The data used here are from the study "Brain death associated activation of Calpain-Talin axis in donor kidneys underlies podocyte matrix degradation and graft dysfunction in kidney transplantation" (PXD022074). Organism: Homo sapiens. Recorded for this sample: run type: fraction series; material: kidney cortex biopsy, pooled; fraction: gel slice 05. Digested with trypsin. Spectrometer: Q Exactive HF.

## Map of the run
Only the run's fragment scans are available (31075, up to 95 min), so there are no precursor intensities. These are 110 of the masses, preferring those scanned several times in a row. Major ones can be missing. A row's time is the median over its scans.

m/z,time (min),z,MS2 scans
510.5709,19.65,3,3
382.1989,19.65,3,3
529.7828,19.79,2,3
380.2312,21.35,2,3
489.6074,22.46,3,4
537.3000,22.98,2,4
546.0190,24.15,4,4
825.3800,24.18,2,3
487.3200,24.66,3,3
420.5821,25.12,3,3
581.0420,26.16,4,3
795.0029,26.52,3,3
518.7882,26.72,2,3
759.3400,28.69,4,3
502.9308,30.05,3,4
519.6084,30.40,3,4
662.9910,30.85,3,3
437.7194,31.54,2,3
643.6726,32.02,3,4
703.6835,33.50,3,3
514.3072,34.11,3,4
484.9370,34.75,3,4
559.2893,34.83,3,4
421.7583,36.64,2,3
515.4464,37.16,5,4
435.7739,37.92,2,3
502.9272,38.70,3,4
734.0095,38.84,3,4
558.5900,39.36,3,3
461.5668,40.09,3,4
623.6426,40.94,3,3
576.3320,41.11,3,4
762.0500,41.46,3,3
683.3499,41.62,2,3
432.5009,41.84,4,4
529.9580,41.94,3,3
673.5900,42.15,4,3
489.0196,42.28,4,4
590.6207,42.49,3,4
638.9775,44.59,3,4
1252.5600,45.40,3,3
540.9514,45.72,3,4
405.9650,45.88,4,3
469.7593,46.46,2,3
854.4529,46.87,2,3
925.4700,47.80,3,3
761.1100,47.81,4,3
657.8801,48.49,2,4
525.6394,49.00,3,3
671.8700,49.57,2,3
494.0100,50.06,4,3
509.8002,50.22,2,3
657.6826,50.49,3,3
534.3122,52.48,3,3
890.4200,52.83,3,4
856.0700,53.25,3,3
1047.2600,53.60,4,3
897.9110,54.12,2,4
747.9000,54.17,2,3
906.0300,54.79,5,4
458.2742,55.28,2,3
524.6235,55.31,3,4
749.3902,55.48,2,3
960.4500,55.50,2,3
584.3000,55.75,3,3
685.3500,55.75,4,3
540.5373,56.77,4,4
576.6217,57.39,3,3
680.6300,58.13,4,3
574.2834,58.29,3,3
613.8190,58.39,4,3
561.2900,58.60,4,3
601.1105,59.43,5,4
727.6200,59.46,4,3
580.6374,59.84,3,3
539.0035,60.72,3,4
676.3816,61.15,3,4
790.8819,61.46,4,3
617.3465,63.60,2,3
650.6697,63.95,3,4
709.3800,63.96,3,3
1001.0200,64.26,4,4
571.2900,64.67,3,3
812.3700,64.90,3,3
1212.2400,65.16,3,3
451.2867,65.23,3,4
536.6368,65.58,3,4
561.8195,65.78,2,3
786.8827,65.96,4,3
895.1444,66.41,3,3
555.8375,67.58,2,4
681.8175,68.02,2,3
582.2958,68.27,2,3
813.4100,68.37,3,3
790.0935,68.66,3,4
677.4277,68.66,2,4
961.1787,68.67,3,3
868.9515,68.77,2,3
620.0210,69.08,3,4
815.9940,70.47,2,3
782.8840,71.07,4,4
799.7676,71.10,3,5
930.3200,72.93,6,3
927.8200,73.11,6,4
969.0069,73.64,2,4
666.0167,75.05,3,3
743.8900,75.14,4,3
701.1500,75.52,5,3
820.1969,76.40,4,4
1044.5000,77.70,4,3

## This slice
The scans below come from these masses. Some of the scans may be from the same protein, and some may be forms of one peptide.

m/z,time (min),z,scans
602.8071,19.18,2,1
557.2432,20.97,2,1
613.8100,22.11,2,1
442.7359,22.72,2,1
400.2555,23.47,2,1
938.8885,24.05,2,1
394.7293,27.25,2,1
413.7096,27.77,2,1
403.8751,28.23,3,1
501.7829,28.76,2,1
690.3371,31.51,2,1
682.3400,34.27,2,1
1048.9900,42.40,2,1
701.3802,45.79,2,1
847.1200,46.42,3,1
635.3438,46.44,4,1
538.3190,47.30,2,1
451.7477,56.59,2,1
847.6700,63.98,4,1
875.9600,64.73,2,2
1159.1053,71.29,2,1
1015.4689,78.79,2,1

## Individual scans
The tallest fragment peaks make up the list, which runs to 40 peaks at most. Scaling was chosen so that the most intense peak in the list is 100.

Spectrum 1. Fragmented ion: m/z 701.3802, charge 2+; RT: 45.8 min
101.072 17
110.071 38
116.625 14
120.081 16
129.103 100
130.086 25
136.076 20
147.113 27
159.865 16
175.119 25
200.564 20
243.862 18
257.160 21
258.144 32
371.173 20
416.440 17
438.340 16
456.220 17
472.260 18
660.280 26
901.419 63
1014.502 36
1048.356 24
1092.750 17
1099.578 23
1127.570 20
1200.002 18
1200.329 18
Likeliest peptide: GRMDEAIQLIQK (prob. 0.90)
Source protein: Solute carrier family 22 member 13 (SLC22A13, Q9Y226)
Fragment ions: 101.072 = Q immonium; 129.103 = y1-H2O; 130.086 = y1-NH3; 147.113 = y1; 257.160 = y2-H2O; 258.144 = y2-NH3; 660.280 = b6; 901.419 = b8; 1014.502 = b9

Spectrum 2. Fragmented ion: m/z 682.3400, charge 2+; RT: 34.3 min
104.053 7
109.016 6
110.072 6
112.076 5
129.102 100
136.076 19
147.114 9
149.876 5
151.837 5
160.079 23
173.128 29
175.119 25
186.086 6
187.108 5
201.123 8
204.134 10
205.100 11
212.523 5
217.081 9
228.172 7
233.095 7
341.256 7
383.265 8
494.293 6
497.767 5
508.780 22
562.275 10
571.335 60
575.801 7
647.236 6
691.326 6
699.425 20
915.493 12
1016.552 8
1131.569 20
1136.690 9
Likeliest peptide: MTDTSEKPLWR (prob. 0.99)
Source protein: Sodium/glucose cotransporter 1 (SLC5A1, P13866)
Fragment ions: 104.053 = M immonium; 175.119 = y1; 205.100 = a2; 233.095 = b2; 508.780 = y8++; 571.335 = y4; 647.236 = b6-H2O; 699.425 = y5; 915.493 = y7; 1016.552 = y8; 1131.569 = y9

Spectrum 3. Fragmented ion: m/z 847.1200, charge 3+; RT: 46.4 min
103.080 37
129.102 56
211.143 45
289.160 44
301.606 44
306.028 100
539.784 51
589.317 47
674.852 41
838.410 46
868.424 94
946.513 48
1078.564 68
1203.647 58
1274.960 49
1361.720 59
Likeliest peptide: SVDNRPQAPLVSASAVNEEVSKIK as its M+1 isotope (prob. 0.60)
Source protein: Brefeldin A-inhibited guanine nucleotide-exchange protein 1 (ARFGEF1, Q9Y6D6), if the peptide is right
Fragment ions: 129.102 = y1-H2O; 211.143 = PL internal; 539.784 = b10++; 589.317 = b11++; 868.424 = b8; 946.513 = y8; 1078.564 = b10; 1203.647 = y11; 1361.720 = y13

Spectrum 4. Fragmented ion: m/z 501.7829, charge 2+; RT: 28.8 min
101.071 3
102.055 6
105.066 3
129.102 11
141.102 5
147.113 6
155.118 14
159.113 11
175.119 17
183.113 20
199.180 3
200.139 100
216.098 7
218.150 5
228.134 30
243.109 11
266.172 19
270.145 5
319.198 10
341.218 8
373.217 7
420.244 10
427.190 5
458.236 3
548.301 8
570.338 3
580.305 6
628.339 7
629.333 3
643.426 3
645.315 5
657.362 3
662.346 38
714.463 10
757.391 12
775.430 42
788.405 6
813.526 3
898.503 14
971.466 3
Likeliest peptide: NLINQTTAK (prob. 0.99)
Source protein: Brefeldin A-inhibited guanine nucleotide-exchange protein 1 (ARFGEF1, Q9Y6D6) (or a close relative)
Fragment ions: 101.071 = Q immonium; 129.102 = y1-H2O; 147.113 = y1; 200.139 = a2; 218.150 = y2; 228.134 = b2; 243.109 = NQ internal; 319.198 = y3; 341.218 = b3; 420.244 = y4; 548.301 = y5; 645.315 = y6-NH3; 662.346 = y6; 775.430 = y7

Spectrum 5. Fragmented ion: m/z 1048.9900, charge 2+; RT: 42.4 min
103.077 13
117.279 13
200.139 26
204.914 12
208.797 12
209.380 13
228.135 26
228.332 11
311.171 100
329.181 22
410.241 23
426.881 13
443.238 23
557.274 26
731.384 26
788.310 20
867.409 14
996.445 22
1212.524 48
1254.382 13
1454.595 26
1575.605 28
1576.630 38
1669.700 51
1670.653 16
Likeliest peptide: NLTVSQNQSEEFYNGPNR (prob. 0.90)
Source protein: Monocarboxylate transporter 5 (SLC16A4, O15374)
Fragment ions: 200.139 = a2; 228.135 = b2; 311.171 = b3-H2O; 329.181 = b3; 410.241 = b4-H2O; 443.238 = y4; 557.274 = y5; 867.409 = y7; 996.445 = y8; 1212.524 = y10; 1669.700 = y14

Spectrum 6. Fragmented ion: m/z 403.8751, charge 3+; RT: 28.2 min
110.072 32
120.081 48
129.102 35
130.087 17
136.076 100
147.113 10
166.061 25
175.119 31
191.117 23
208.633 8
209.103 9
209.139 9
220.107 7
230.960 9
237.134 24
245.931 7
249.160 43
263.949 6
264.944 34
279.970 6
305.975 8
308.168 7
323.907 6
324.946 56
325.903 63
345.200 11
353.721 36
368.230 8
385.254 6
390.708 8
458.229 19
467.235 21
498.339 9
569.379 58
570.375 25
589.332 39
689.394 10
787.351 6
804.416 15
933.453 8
Likeliest peptide: YIEDERLSGK (prob. 0.90)
Source protein: Protein MON2 homolog (MON2, Q7Z3U7)
Fragment ions: 129.102 = y1-H2O; 130.087 = y1-NH3; 136.076 = Y immonium; 147.113 = y1; 249.160 = a2; 345.200 = y6++; 458.229 = y8-H2O++; 467.235 = y8++; 689.394 = y6; 804.416 = y7; 933.453 = y8

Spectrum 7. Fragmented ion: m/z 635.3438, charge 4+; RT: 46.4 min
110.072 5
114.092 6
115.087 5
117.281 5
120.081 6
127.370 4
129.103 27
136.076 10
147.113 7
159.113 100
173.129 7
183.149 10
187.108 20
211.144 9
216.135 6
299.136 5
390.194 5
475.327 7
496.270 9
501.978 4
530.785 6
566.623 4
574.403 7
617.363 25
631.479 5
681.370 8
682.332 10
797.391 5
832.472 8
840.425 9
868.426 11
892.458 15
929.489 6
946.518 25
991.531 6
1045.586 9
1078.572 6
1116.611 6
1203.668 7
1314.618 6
Likeliest peptide: SVDNRPQAPLVSASAVNEEVSKIK (prob. 0.99)
Source protein: Brefeldin A-inhibited guanine nucleotide-exchange protein 1 (ARFGEF1, Q9Y6D6)
Fragment ions: 129.103 = y1-H2O; 147.113 = y1; 159.113 = y4+++; 183.149 = PL-CO internal; 187.108 = b2; 211.144 = PL internal; 216.135 = SK internal; 390.194 = b7-H2O++; 475.327 = y4; 530.785 = b10-H2O++; 574.403 = y5; 681.370 = y13++; 797.391 = b7; 832.472 = y7; 868.426 = b8; 929.489 = y8-NH3; 946.518 = y8; 1045.586 = y9; 1078.572 = b10; 1116.611 = y10; 1203.668 = y11

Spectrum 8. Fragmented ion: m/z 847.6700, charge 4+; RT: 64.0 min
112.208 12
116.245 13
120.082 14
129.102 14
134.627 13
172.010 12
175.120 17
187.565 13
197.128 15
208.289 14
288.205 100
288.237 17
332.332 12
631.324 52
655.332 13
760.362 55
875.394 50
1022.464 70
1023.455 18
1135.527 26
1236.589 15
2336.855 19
Likeliest peptide: QEGTDNEDPVVC(+57.02)LDKKPVIIIFDEPMDIR as its M+2 isotope (prob. 0.45); alternatively QEGTDN(+0.98)EDPVVC(+57.02)LDKKPVIIIFDEPMDIR as its M+1 isotope (prob. 0.35); alternatively Q(+0.98)EGTDNEDPVVC(+57.02)LDKKPVIIIFDEPMDIR as its M+1 isotope (prob. 0.10)
Source protein: Sickle tail protein homolog (KIAA1217, Q5T5P2)
Fragment ions, taking the likeliest candidate: 120.082 = F immonium; 175.120 = y1; 197.128 = PV internal; 288.205 = y2; 631.324 = y5; 760.362 = y6; 875.394 = y7; 1022.464 = y8

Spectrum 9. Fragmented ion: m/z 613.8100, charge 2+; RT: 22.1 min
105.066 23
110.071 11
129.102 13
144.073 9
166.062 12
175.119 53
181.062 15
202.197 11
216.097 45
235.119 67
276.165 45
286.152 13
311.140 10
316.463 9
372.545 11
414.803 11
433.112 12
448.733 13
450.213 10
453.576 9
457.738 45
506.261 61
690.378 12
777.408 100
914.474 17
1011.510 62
Likeliest peptide: SQPHSLATETR (prob. 0.99)
Source protein: Sickle tail protein homolog (KIAA1217, Q5T5P2)
Fragment ions: 110.071 = H immonium; 175.119 = y1; 216.097 = b2; 235.119 = PH internal; 276.165 = y2; 448.733 = y8-H2O++; 450.213 = b4; 457.738 = y8++; 506.261 = y4; 690.378 = y6; 777.408 = y7; 914.474 = y8; 1011.510 = y9

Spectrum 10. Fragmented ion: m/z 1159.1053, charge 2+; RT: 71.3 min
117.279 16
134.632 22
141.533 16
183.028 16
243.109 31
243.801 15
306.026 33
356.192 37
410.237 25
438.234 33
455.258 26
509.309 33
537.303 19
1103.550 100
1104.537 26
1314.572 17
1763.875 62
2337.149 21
Likeliest peptide: ANGIVVPSTIFDPSELQDLSSK (prob. 0.60)
Source protein: Organic cation/carnitine transporter 2 (SLC22A5, O76082), if the peptide is right
Fragment ions: 243.109 = b3; 356.192 = b4; 438.234 = b5-NH3; 455.258 = b5; 537.303 = b6-NH3; 1103.550 = y10; 1763.875 = y16

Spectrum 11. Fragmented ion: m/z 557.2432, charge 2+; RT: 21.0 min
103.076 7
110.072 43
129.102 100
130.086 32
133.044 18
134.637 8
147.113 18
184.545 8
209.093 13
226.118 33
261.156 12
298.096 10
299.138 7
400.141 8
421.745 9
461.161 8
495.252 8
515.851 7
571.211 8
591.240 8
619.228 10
Likeliest peptide: GTC(+57.02)HYYANK (prob. 0.90)
Source protein: Collagen alpha-2(IV) chain (COL4A2, P08572)
Fragment ions: 110.072 = H immonium; 129.102 = y1-H2O; 130.086 = y1-NH3; 133.044 = C(cam) immonium; 147.113 = y1; 261.156 = y2; 461.161 = C(+57.02)HY internal; 495.252 = y4; 619.228 = b5

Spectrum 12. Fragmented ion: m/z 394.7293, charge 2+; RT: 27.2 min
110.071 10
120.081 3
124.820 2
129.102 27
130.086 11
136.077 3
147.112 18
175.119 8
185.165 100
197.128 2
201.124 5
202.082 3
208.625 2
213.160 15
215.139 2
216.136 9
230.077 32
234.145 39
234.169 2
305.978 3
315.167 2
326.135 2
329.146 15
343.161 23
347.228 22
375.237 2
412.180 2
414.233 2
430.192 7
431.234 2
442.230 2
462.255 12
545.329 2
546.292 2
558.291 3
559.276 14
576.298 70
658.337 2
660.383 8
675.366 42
Likeliest peptide: LVNDLSK (prob. 0.99)
Source protein: Brefeldin A-inhibited guanine nucleotide-exchange protein 1 (ARFGEF1, Q9Y6D6) (or a close relative)
Fragment ions: 129.102 = y1-H2O; 130.086 = y1-NH3; 147.112 = y1; 185.165 = a2; 201.124 = LS internal; 202.082 = ND-CO internal; 213.160 = b2; 216.136 = y2-H2O; 230.077 = ND internal; 234.145 = y2; 329.146 = VND internal; 343.161 = NDL internal; 347.228 = y3; 414.233 = a4; 430.192 = NDLS internal; 442.230 = b4; 462.255 = y4; 558.291 = y5-H2O; 559.276 = y5-NH3; 576.298 = y5; 658.337 = y6-NH3; 675.366 = y6

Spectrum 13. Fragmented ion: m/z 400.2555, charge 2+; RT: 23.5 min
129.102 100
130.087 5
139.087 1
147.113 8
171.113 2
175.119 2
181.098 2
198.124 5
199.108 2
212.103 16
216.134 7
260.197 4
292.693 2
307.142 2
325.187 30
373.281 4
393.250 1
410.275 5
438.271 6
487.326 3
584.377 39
Likeliest peptide: SKPNLLK (prob. 0.99)
Source protein: Brefeldin A-inhibited guanine nucleotide-exchange protein 1 (ARFGEF1, Q9Y6D6) (or a close relative)
Fragment ions: 129.102 = y1-H2O; 130.087 = y1-NH3; 147.113 = y1; 198.124 = b2-H2O; 199.108 = b2-NH3; 216.134 = b2; 260.197 = y2; 292.693 = y5++; 325.187 = PNL internal; 373.281 = y3; 438.271 = PNLL internal; 487.326 = y4; 584.377 = y5

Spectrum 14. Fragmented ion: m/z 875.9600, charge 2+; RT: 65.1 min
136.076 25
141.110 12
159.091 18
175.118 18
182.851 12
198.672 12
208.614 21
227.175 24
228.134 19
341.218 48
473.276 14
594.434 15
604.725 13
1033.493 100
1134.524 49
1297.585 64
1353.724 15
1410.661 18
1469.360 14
Likeliest peptide: ILNLYTPLNEFEER (prob. 0.90)
Source protein: Unconventional myosin-Vb (MYO5B, Q9ULV0)
Fragment ions: 136.076 = Y immonium; 175.118 = y1; 227.175 = b2; 228.134 = LN internal; 341.218 = b3; 1033.493 = y8; 1134.524 = y9; 1297.585 = y10

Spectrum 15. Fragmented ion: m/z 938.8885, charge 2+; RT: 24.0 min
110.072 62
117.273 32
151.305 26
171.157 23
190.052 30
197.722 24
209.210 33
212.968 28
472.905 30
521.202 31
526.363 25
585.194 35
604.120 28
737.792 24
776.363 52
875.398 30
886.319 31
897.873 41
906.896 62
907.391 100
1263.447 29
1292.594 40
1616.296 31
Likeliest peptide: (+42.01)-M(+15.99)EEHTEAGSAPEM(+15.99)GAQK (prob. 0.90)
Source protein: Sodium/glucose cotransporter 2 (SLC5A2, P31639)
Fragment ions: 110.072 = H immonium; 190.052 = b1; 585.194 = b4; 776.363 = y7; 886.319 = b7

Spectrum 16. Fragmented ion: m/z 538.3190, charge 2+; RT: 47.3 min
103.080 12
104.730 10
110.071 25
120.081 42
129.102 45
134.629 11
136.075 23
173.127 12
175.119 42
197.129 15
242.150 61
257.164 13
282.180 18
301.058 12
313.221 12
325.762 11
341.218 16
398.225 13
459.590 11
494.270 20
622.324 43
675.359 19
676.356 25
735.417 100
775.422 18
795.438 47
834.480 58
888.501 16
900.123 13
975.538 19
Likeliest peptide: AAVVIQAFTR (prob. 0.99)
Source protein: Unconventional myosin-Vb (MYO5B, Q9ULV0)
Fragment ions: 120.081 = F immonium; 175.119 = y1; 242.150 = b3; 313.221 = a4; 341.218 = b4; 494.270 = y4; 622.324 = y5; 735.417 = y6; 834.480 = y7

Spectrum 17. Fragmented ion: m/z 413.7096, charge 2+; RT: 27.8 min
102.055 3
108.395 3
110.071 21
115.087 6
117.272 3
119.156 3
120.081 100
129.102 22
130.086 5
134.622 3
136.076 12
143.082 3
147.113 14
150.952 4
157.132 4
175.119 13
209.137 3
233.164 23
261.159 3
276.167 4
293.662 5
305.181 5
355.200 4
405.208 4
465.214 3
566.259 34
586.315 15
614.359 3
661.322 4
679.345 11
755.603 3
Likeliest peptide: FLTC(+57.02)GTK (prob. 0.98)
Source protein: Phosphatidylinositol 4-phosphate 3-kinase C2 domain-containing subunit alpha (PIK3C2A, O00443)
Fragment ions: 120.081 = F immonium; 129.102 = y1-H2O; 130.086 = y1-NH3; 147.113 = y1; 233.164 = a2; 261.159 = b2; 305.181 = y3; 465.214 = y4; 566.259 = y5; 679.345 = y6

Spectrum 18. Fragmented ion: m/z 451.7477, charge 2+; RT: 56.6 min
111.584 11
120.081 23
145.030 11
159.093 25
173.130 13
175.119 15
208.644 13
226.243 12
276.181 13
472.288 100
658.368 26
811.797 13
Likeliest peptide: FPWPSLR (prob. 0.80)
Source protein: E3 ubiquitin-protein ligase AMFR (AMFR, Q9UKV5), if the peptide is right
Fragment ions: 120.081 = F immonium; 159.093 = W immonium; 175.119 = y1; 472.288 = y4; 658.368 = y5

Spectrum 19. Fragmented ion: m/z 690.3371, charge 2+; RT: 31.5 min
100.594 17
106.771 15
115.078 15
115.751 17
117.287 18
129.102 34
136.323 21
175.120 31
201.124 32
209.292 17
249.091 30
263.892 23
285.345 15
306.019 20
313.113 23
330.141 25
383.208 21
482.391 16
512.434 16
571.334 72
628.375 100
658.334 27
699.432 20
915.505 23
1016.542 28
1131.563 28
Compared with scan 2, this peptide measures about 15.99 Da heavier. Recurring here: scan 2's y1, y4, y5, y7, y8 and y9. Shifted by that mass: that scan's b2 to 249.091.
Likeliest peptide: M(+15.99)TDTSEKPLWR (prob. 0.99)
Source protein: Sodium/glucose cotransporter 1 (SLC5A1, P13866)
Fragment ions: 175.120 = y1; 249.091 = b2; 571.334 = y4; 658.334 = parent-CH4SO++; 699.432 = y5; 915.505 = y7; 1016.542 = y8; 1131.563 = y9

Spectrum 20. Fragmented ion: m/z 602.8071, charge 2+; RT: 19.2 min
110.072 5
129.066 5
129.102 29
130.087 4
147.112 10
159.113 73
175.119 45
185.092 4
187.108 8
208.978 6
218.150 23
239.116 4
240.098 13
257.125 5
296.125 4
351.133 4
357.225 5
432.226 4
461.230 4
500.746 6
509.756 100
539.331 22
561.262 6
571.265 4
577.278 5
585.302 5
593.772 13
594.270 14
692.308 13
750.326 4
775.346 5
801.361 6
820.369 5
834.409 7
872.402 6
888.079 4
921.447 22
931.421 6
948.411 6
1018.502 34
Likeliest peptide: SVPSEKETEAK (prob. 0.99)
Source protein: Solute carrier family 22 member 13 (SLC22A13, Q9Y226)
Fragment ions: 129.102 = y1-H2O; 130.087 = y1-NH3; 147.112 = y1; 159.113 = a2; 185.092 = PS internal; 187.108 = b2; 218.150 = y2; 461.230 = y8++; 500.746 = y9-H2O++; 509.756 = y9++; 577.278 = y5; 834.409 = y7; 921.447 = y8; 1018.502 = y9

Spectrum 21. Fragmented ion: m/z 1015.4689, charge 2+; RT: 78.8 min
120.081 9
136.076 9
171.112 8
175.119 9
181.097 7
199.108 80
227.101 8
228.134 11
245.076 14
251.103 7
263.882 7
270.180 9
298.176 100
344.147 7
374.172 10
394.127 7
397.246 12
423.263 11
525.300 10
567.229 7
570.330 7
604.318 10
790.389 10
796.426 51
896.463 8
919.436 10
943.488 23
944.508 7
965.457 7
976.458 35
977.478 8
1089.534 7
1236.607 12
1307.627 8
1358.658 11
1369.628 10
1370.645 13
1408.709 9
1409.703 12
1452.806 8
Likeliest peptide: DYDEVTAFLGEWGPFQR (prob. 0.99)
Source protein: Organic cation/carnitine transporter 2 (SLC22A5, O76082)
Fragment ions: 120.081 = F immonium; 136.076 = Y immonium; 175.119 = y1; 251.103 = a2; 394.127 = b3; 604.318 = y5; 790.389 = y6; 919.436 = y7; 976.458 = y8; 1089.534 = y9; 1236.607 = y10; 1307.627 = y11; 1408.709 = y12; 1409.703 = y12 iso1

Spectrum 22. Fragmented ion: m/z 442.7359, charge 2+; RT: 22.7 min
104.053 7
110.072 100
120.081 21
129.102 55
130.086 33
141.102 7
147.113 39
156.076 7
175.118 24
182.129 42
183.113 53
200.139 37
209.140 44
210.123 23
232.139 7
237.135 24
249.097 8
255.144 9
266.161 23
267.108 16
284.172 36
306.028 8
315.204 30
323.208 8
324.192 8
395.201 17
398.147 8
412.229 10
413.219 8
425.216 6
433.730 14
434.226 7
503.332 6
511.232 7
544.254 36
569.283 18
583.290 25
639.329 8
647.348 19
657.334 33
Likeliest peptide: QVLMEHK (prob. 0.99)
Source protein: Unconventional myosin-Vb (MYO5B, Q9ULV0)
Fragment ions: 104.053 = M immonium; 110.072 = H immonium; 129.102 = y1-H2O; 130.086 = y1-NH3; 147.113 = y1; 200.139 = a2; 210.123 = b2-H2O; 249.097 = EH-H2O internal; 266.161 = y2-H2O; 267.108 = EH internal; 284.172 = y2; 323.208 = b3-H2O; 324.192 = b3-NH3; 395.201 = y3-H2O; 398.147 = MEH internal; 433.730 = parent-H2O++; 434.226 = parent-NH3++; 511.232 = LMEH internal; 544.254 = y4; 583.290 = b5-H2O; 639.329 = y5-H2O; 657.334 = y5

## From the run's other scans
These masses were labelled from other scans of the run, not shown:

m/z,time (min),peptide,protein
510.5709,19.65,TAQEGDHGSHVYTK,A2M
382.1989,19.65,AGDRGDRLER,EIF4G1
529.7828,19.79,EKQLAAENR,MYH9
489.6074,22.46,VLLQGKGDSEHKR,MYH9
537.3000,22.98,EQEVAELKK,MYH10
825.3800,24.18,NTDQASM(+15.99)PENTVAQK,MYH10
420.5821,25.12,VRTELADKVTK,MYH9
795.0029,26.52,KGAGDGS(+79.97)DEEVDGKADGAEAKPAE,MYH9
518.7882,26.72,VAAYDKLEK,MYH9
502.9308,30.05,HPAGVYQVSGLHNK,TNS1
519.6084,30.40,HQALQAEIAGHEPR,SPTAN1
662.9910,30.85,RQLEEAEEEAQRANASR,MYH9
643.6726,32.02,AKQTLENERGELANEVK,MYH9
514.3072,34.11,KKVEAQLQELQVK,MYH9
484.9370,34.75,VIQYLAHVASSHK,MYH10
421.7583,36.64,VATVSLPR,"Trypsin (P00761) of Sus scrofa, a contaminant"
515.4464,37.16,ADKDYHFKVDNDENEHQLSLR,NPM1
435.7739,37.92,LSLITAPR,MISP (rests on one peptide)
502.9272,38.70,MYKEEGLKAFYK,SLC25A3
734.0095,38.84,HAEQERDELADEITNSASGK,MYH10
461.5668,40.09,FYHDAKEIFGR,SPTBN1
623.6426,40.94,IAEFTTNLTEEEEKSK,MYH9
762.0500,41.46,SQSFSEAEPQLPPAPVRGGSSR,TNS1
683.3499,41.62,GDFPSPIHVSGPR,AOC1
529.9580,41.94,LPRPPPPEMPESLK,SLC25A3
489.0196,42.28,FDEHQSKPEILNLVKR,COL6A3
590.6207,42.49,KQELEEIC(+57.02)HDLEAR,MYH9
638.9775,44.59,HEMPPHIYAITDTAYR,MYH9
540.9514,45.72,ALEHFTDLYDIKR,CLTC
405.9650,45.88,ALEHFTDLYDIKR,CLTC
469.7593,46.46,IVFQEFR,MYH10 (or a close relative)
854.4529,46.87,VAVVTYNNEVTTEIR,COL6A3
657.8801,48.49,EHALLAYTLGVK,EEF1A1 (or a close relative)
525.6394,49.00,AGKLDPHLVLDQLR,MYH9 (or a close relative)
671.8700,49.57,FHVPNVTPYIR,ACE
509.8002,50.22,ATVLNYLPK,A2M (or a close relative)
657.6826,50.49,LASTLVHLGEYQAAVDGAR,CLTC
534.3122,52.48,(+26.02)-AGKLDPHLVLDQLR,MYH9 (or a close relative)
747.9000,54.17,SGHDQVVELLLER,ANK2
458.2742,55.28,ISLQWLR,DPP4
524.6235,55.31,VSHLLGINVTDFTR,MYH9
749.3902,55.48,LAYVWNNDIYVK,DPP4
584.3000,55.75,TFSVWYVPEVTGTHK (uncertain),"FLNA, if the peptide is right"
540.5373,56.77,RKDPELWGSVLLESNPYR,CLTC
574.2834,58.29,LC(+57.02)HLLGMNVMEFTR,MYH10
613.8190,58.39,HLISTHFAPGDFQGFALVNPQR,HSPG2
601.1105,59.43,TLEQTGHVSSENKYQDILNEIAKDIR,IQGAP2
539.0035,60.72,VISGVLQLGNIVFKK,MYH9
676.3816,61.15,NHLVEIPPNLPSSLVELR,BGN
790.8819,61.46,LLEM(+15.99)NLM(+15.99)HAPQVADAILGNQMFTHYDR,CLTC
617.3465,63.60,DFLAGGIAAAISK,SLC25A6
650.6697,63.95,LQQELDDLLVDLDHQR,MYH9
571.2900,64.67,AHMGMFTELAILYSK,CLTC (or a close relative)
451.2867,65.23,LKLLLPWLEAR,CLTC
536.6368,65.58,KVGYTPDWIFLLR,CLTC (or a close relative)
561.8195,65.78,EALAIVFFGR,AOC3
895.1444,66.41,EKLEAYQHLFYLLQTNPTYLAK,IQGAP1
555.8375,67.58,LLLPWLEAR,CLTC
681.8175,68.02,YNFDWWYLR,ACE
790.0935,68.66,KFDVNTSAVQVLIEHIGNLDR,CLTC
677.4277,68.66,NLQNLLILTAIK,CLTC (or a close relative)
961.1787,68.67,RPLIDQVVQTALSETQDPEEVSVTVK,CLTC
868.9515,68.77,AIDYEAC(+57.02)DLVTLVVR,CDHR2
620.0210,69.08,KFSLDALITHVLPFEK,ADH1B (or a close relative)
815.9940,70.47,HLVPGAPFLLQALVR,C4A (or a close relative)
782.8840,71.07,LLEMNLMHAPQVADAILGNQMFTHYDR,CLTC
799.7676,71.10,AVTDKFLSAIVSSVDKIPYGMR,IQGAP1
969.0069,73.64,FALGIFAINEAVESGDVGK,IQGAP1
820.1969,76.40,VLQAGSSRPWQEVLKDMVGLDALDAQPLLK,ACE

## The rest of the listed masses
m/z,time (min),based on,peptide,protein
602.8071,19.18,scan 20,SVPSEKETEAK,SLC22A13
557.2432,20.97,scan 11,GTC(+57.02)HYYANK,COL4A2
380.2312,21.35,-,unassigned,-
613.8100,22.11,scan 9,SQPHSLATETR,KIAA1217
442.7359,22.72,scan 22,QVLMEHK,MYO5B
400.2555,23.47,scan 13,SKPNLLK,ARFGEF1 (or a close relative)
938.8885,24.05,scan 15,(+42.01)-M(+15.99)EEHTEAGSAPEM(+15.99)GAQK,SLC5A2
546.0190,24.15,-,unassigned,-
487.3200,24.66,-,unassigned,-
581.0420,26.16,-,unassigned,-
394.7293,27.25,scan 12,LVNDLSK,ARFGEF1 (or a close relative)
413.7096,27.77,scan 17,FLTC(+57.02)GTK,PIK3C2A
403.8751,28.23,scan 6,YIEDERLSGK,MON2
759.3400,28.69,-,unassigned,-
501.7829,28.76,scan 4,NLINQTTAK,ARFGEF1 (or a close relative)
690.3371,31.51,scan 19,M(+15.99)TDTSEKPLWR,SLC5A1
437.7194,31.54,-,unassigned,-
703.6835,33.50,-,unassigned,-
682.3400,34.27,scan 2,MTDTSEKPLWR,SLC5A1
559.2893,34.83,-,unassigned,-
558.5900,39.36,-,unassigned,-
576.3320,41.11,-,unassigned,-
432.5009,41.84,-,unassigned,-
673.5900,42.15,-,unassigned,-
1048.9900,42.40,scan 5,NLTVSQNQSEEFYNGPNR,SLC16A4
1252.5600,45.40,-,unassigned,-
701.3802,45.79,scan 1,GRMDEAIQLIQK,SLC22A13
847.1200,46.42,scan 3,SVDNRPQAPLVSASAVNEEVSKIK as its M+1 isotope (uncertain),"ARFGEF1, if the peptide is right"
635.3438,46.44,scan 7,SVDNRPQAPLVSASAVNEEVSKIK,ARFGEF1
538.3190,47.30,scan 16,AAVVIQAFTR,MYO5B
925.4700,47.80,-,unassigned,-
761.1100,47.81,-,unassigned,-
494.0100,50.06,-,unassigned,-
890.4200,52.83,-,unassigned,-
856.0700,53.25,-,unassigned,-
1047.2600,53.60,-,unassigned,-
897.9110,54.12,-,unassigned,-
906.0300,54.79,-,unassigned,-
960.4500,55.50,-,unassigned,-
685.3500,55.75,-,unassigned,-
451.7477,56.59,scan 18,FPWPSLR (uncertain),"AMFR, if the peptide is right"
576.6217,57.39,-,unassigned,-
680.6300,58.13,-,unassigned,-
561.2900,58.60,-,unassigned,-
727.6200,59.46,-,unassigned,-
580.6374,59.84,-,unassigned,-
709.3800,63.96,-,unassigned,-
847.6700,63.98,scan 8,QEGTDNEDPVVC(+57.02)LDKKPVIIIFDEPMDIR as its M+2 isotope (uncertain),KIAA1217
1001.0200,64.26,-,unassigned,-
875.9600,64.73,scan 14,ILNLYTPLNEFEER,MYO5B
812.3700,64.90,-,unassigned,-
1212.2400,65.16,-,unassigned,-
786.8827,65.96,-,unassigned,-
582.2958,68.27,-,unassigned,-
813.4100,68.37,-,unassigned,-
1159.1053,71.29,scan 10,ANGIVVPSTIFDPSELQDLSSK (uncertain),"SLC22A5, if the peptide is right"
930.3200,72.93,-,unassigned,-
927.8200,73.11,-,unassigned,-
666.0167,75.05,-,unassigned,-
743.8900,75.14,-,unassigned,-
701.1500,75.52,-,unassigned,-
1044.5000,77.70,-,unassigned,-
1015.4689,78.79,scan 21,DYDEVTAFLGEWGPFQR,SLC22A5

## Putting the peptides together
- Scans 1 and 20: 2 peptides of Solute carrier family 22 member 13 (SLC22A13, Q9Y226). These scans cover residues 282-293 and 525-535 of its 551 residues.
- Scans 4, 7, 12 and 13: 4 peptides of Brefeldin A-inhibited guanine nucleotide-exchange protein 1 (ARFGEF1, Q9Y6D6). These scans cover residues 187-195, 582-588, 1580-1603 and 1715-1721 of its 1849 residues. 3 of the peptides could also come from a close relative. Scan 3 may belong here too.
- Scans 8 and 9: 2 peptides of Sickle tail protein homolog (KIAA1217, Q5T5P2). These scans cover residues 1426-1454 and 1521-1531 of its 1943 residues.
- Scans 14, 16 and 22: 3 peptides of Unconventional myosin-Vb (MYO5B, Q9ULV0). These scans cover residues 838-847, 857-863 and 1775-1788 of its 1848 residues.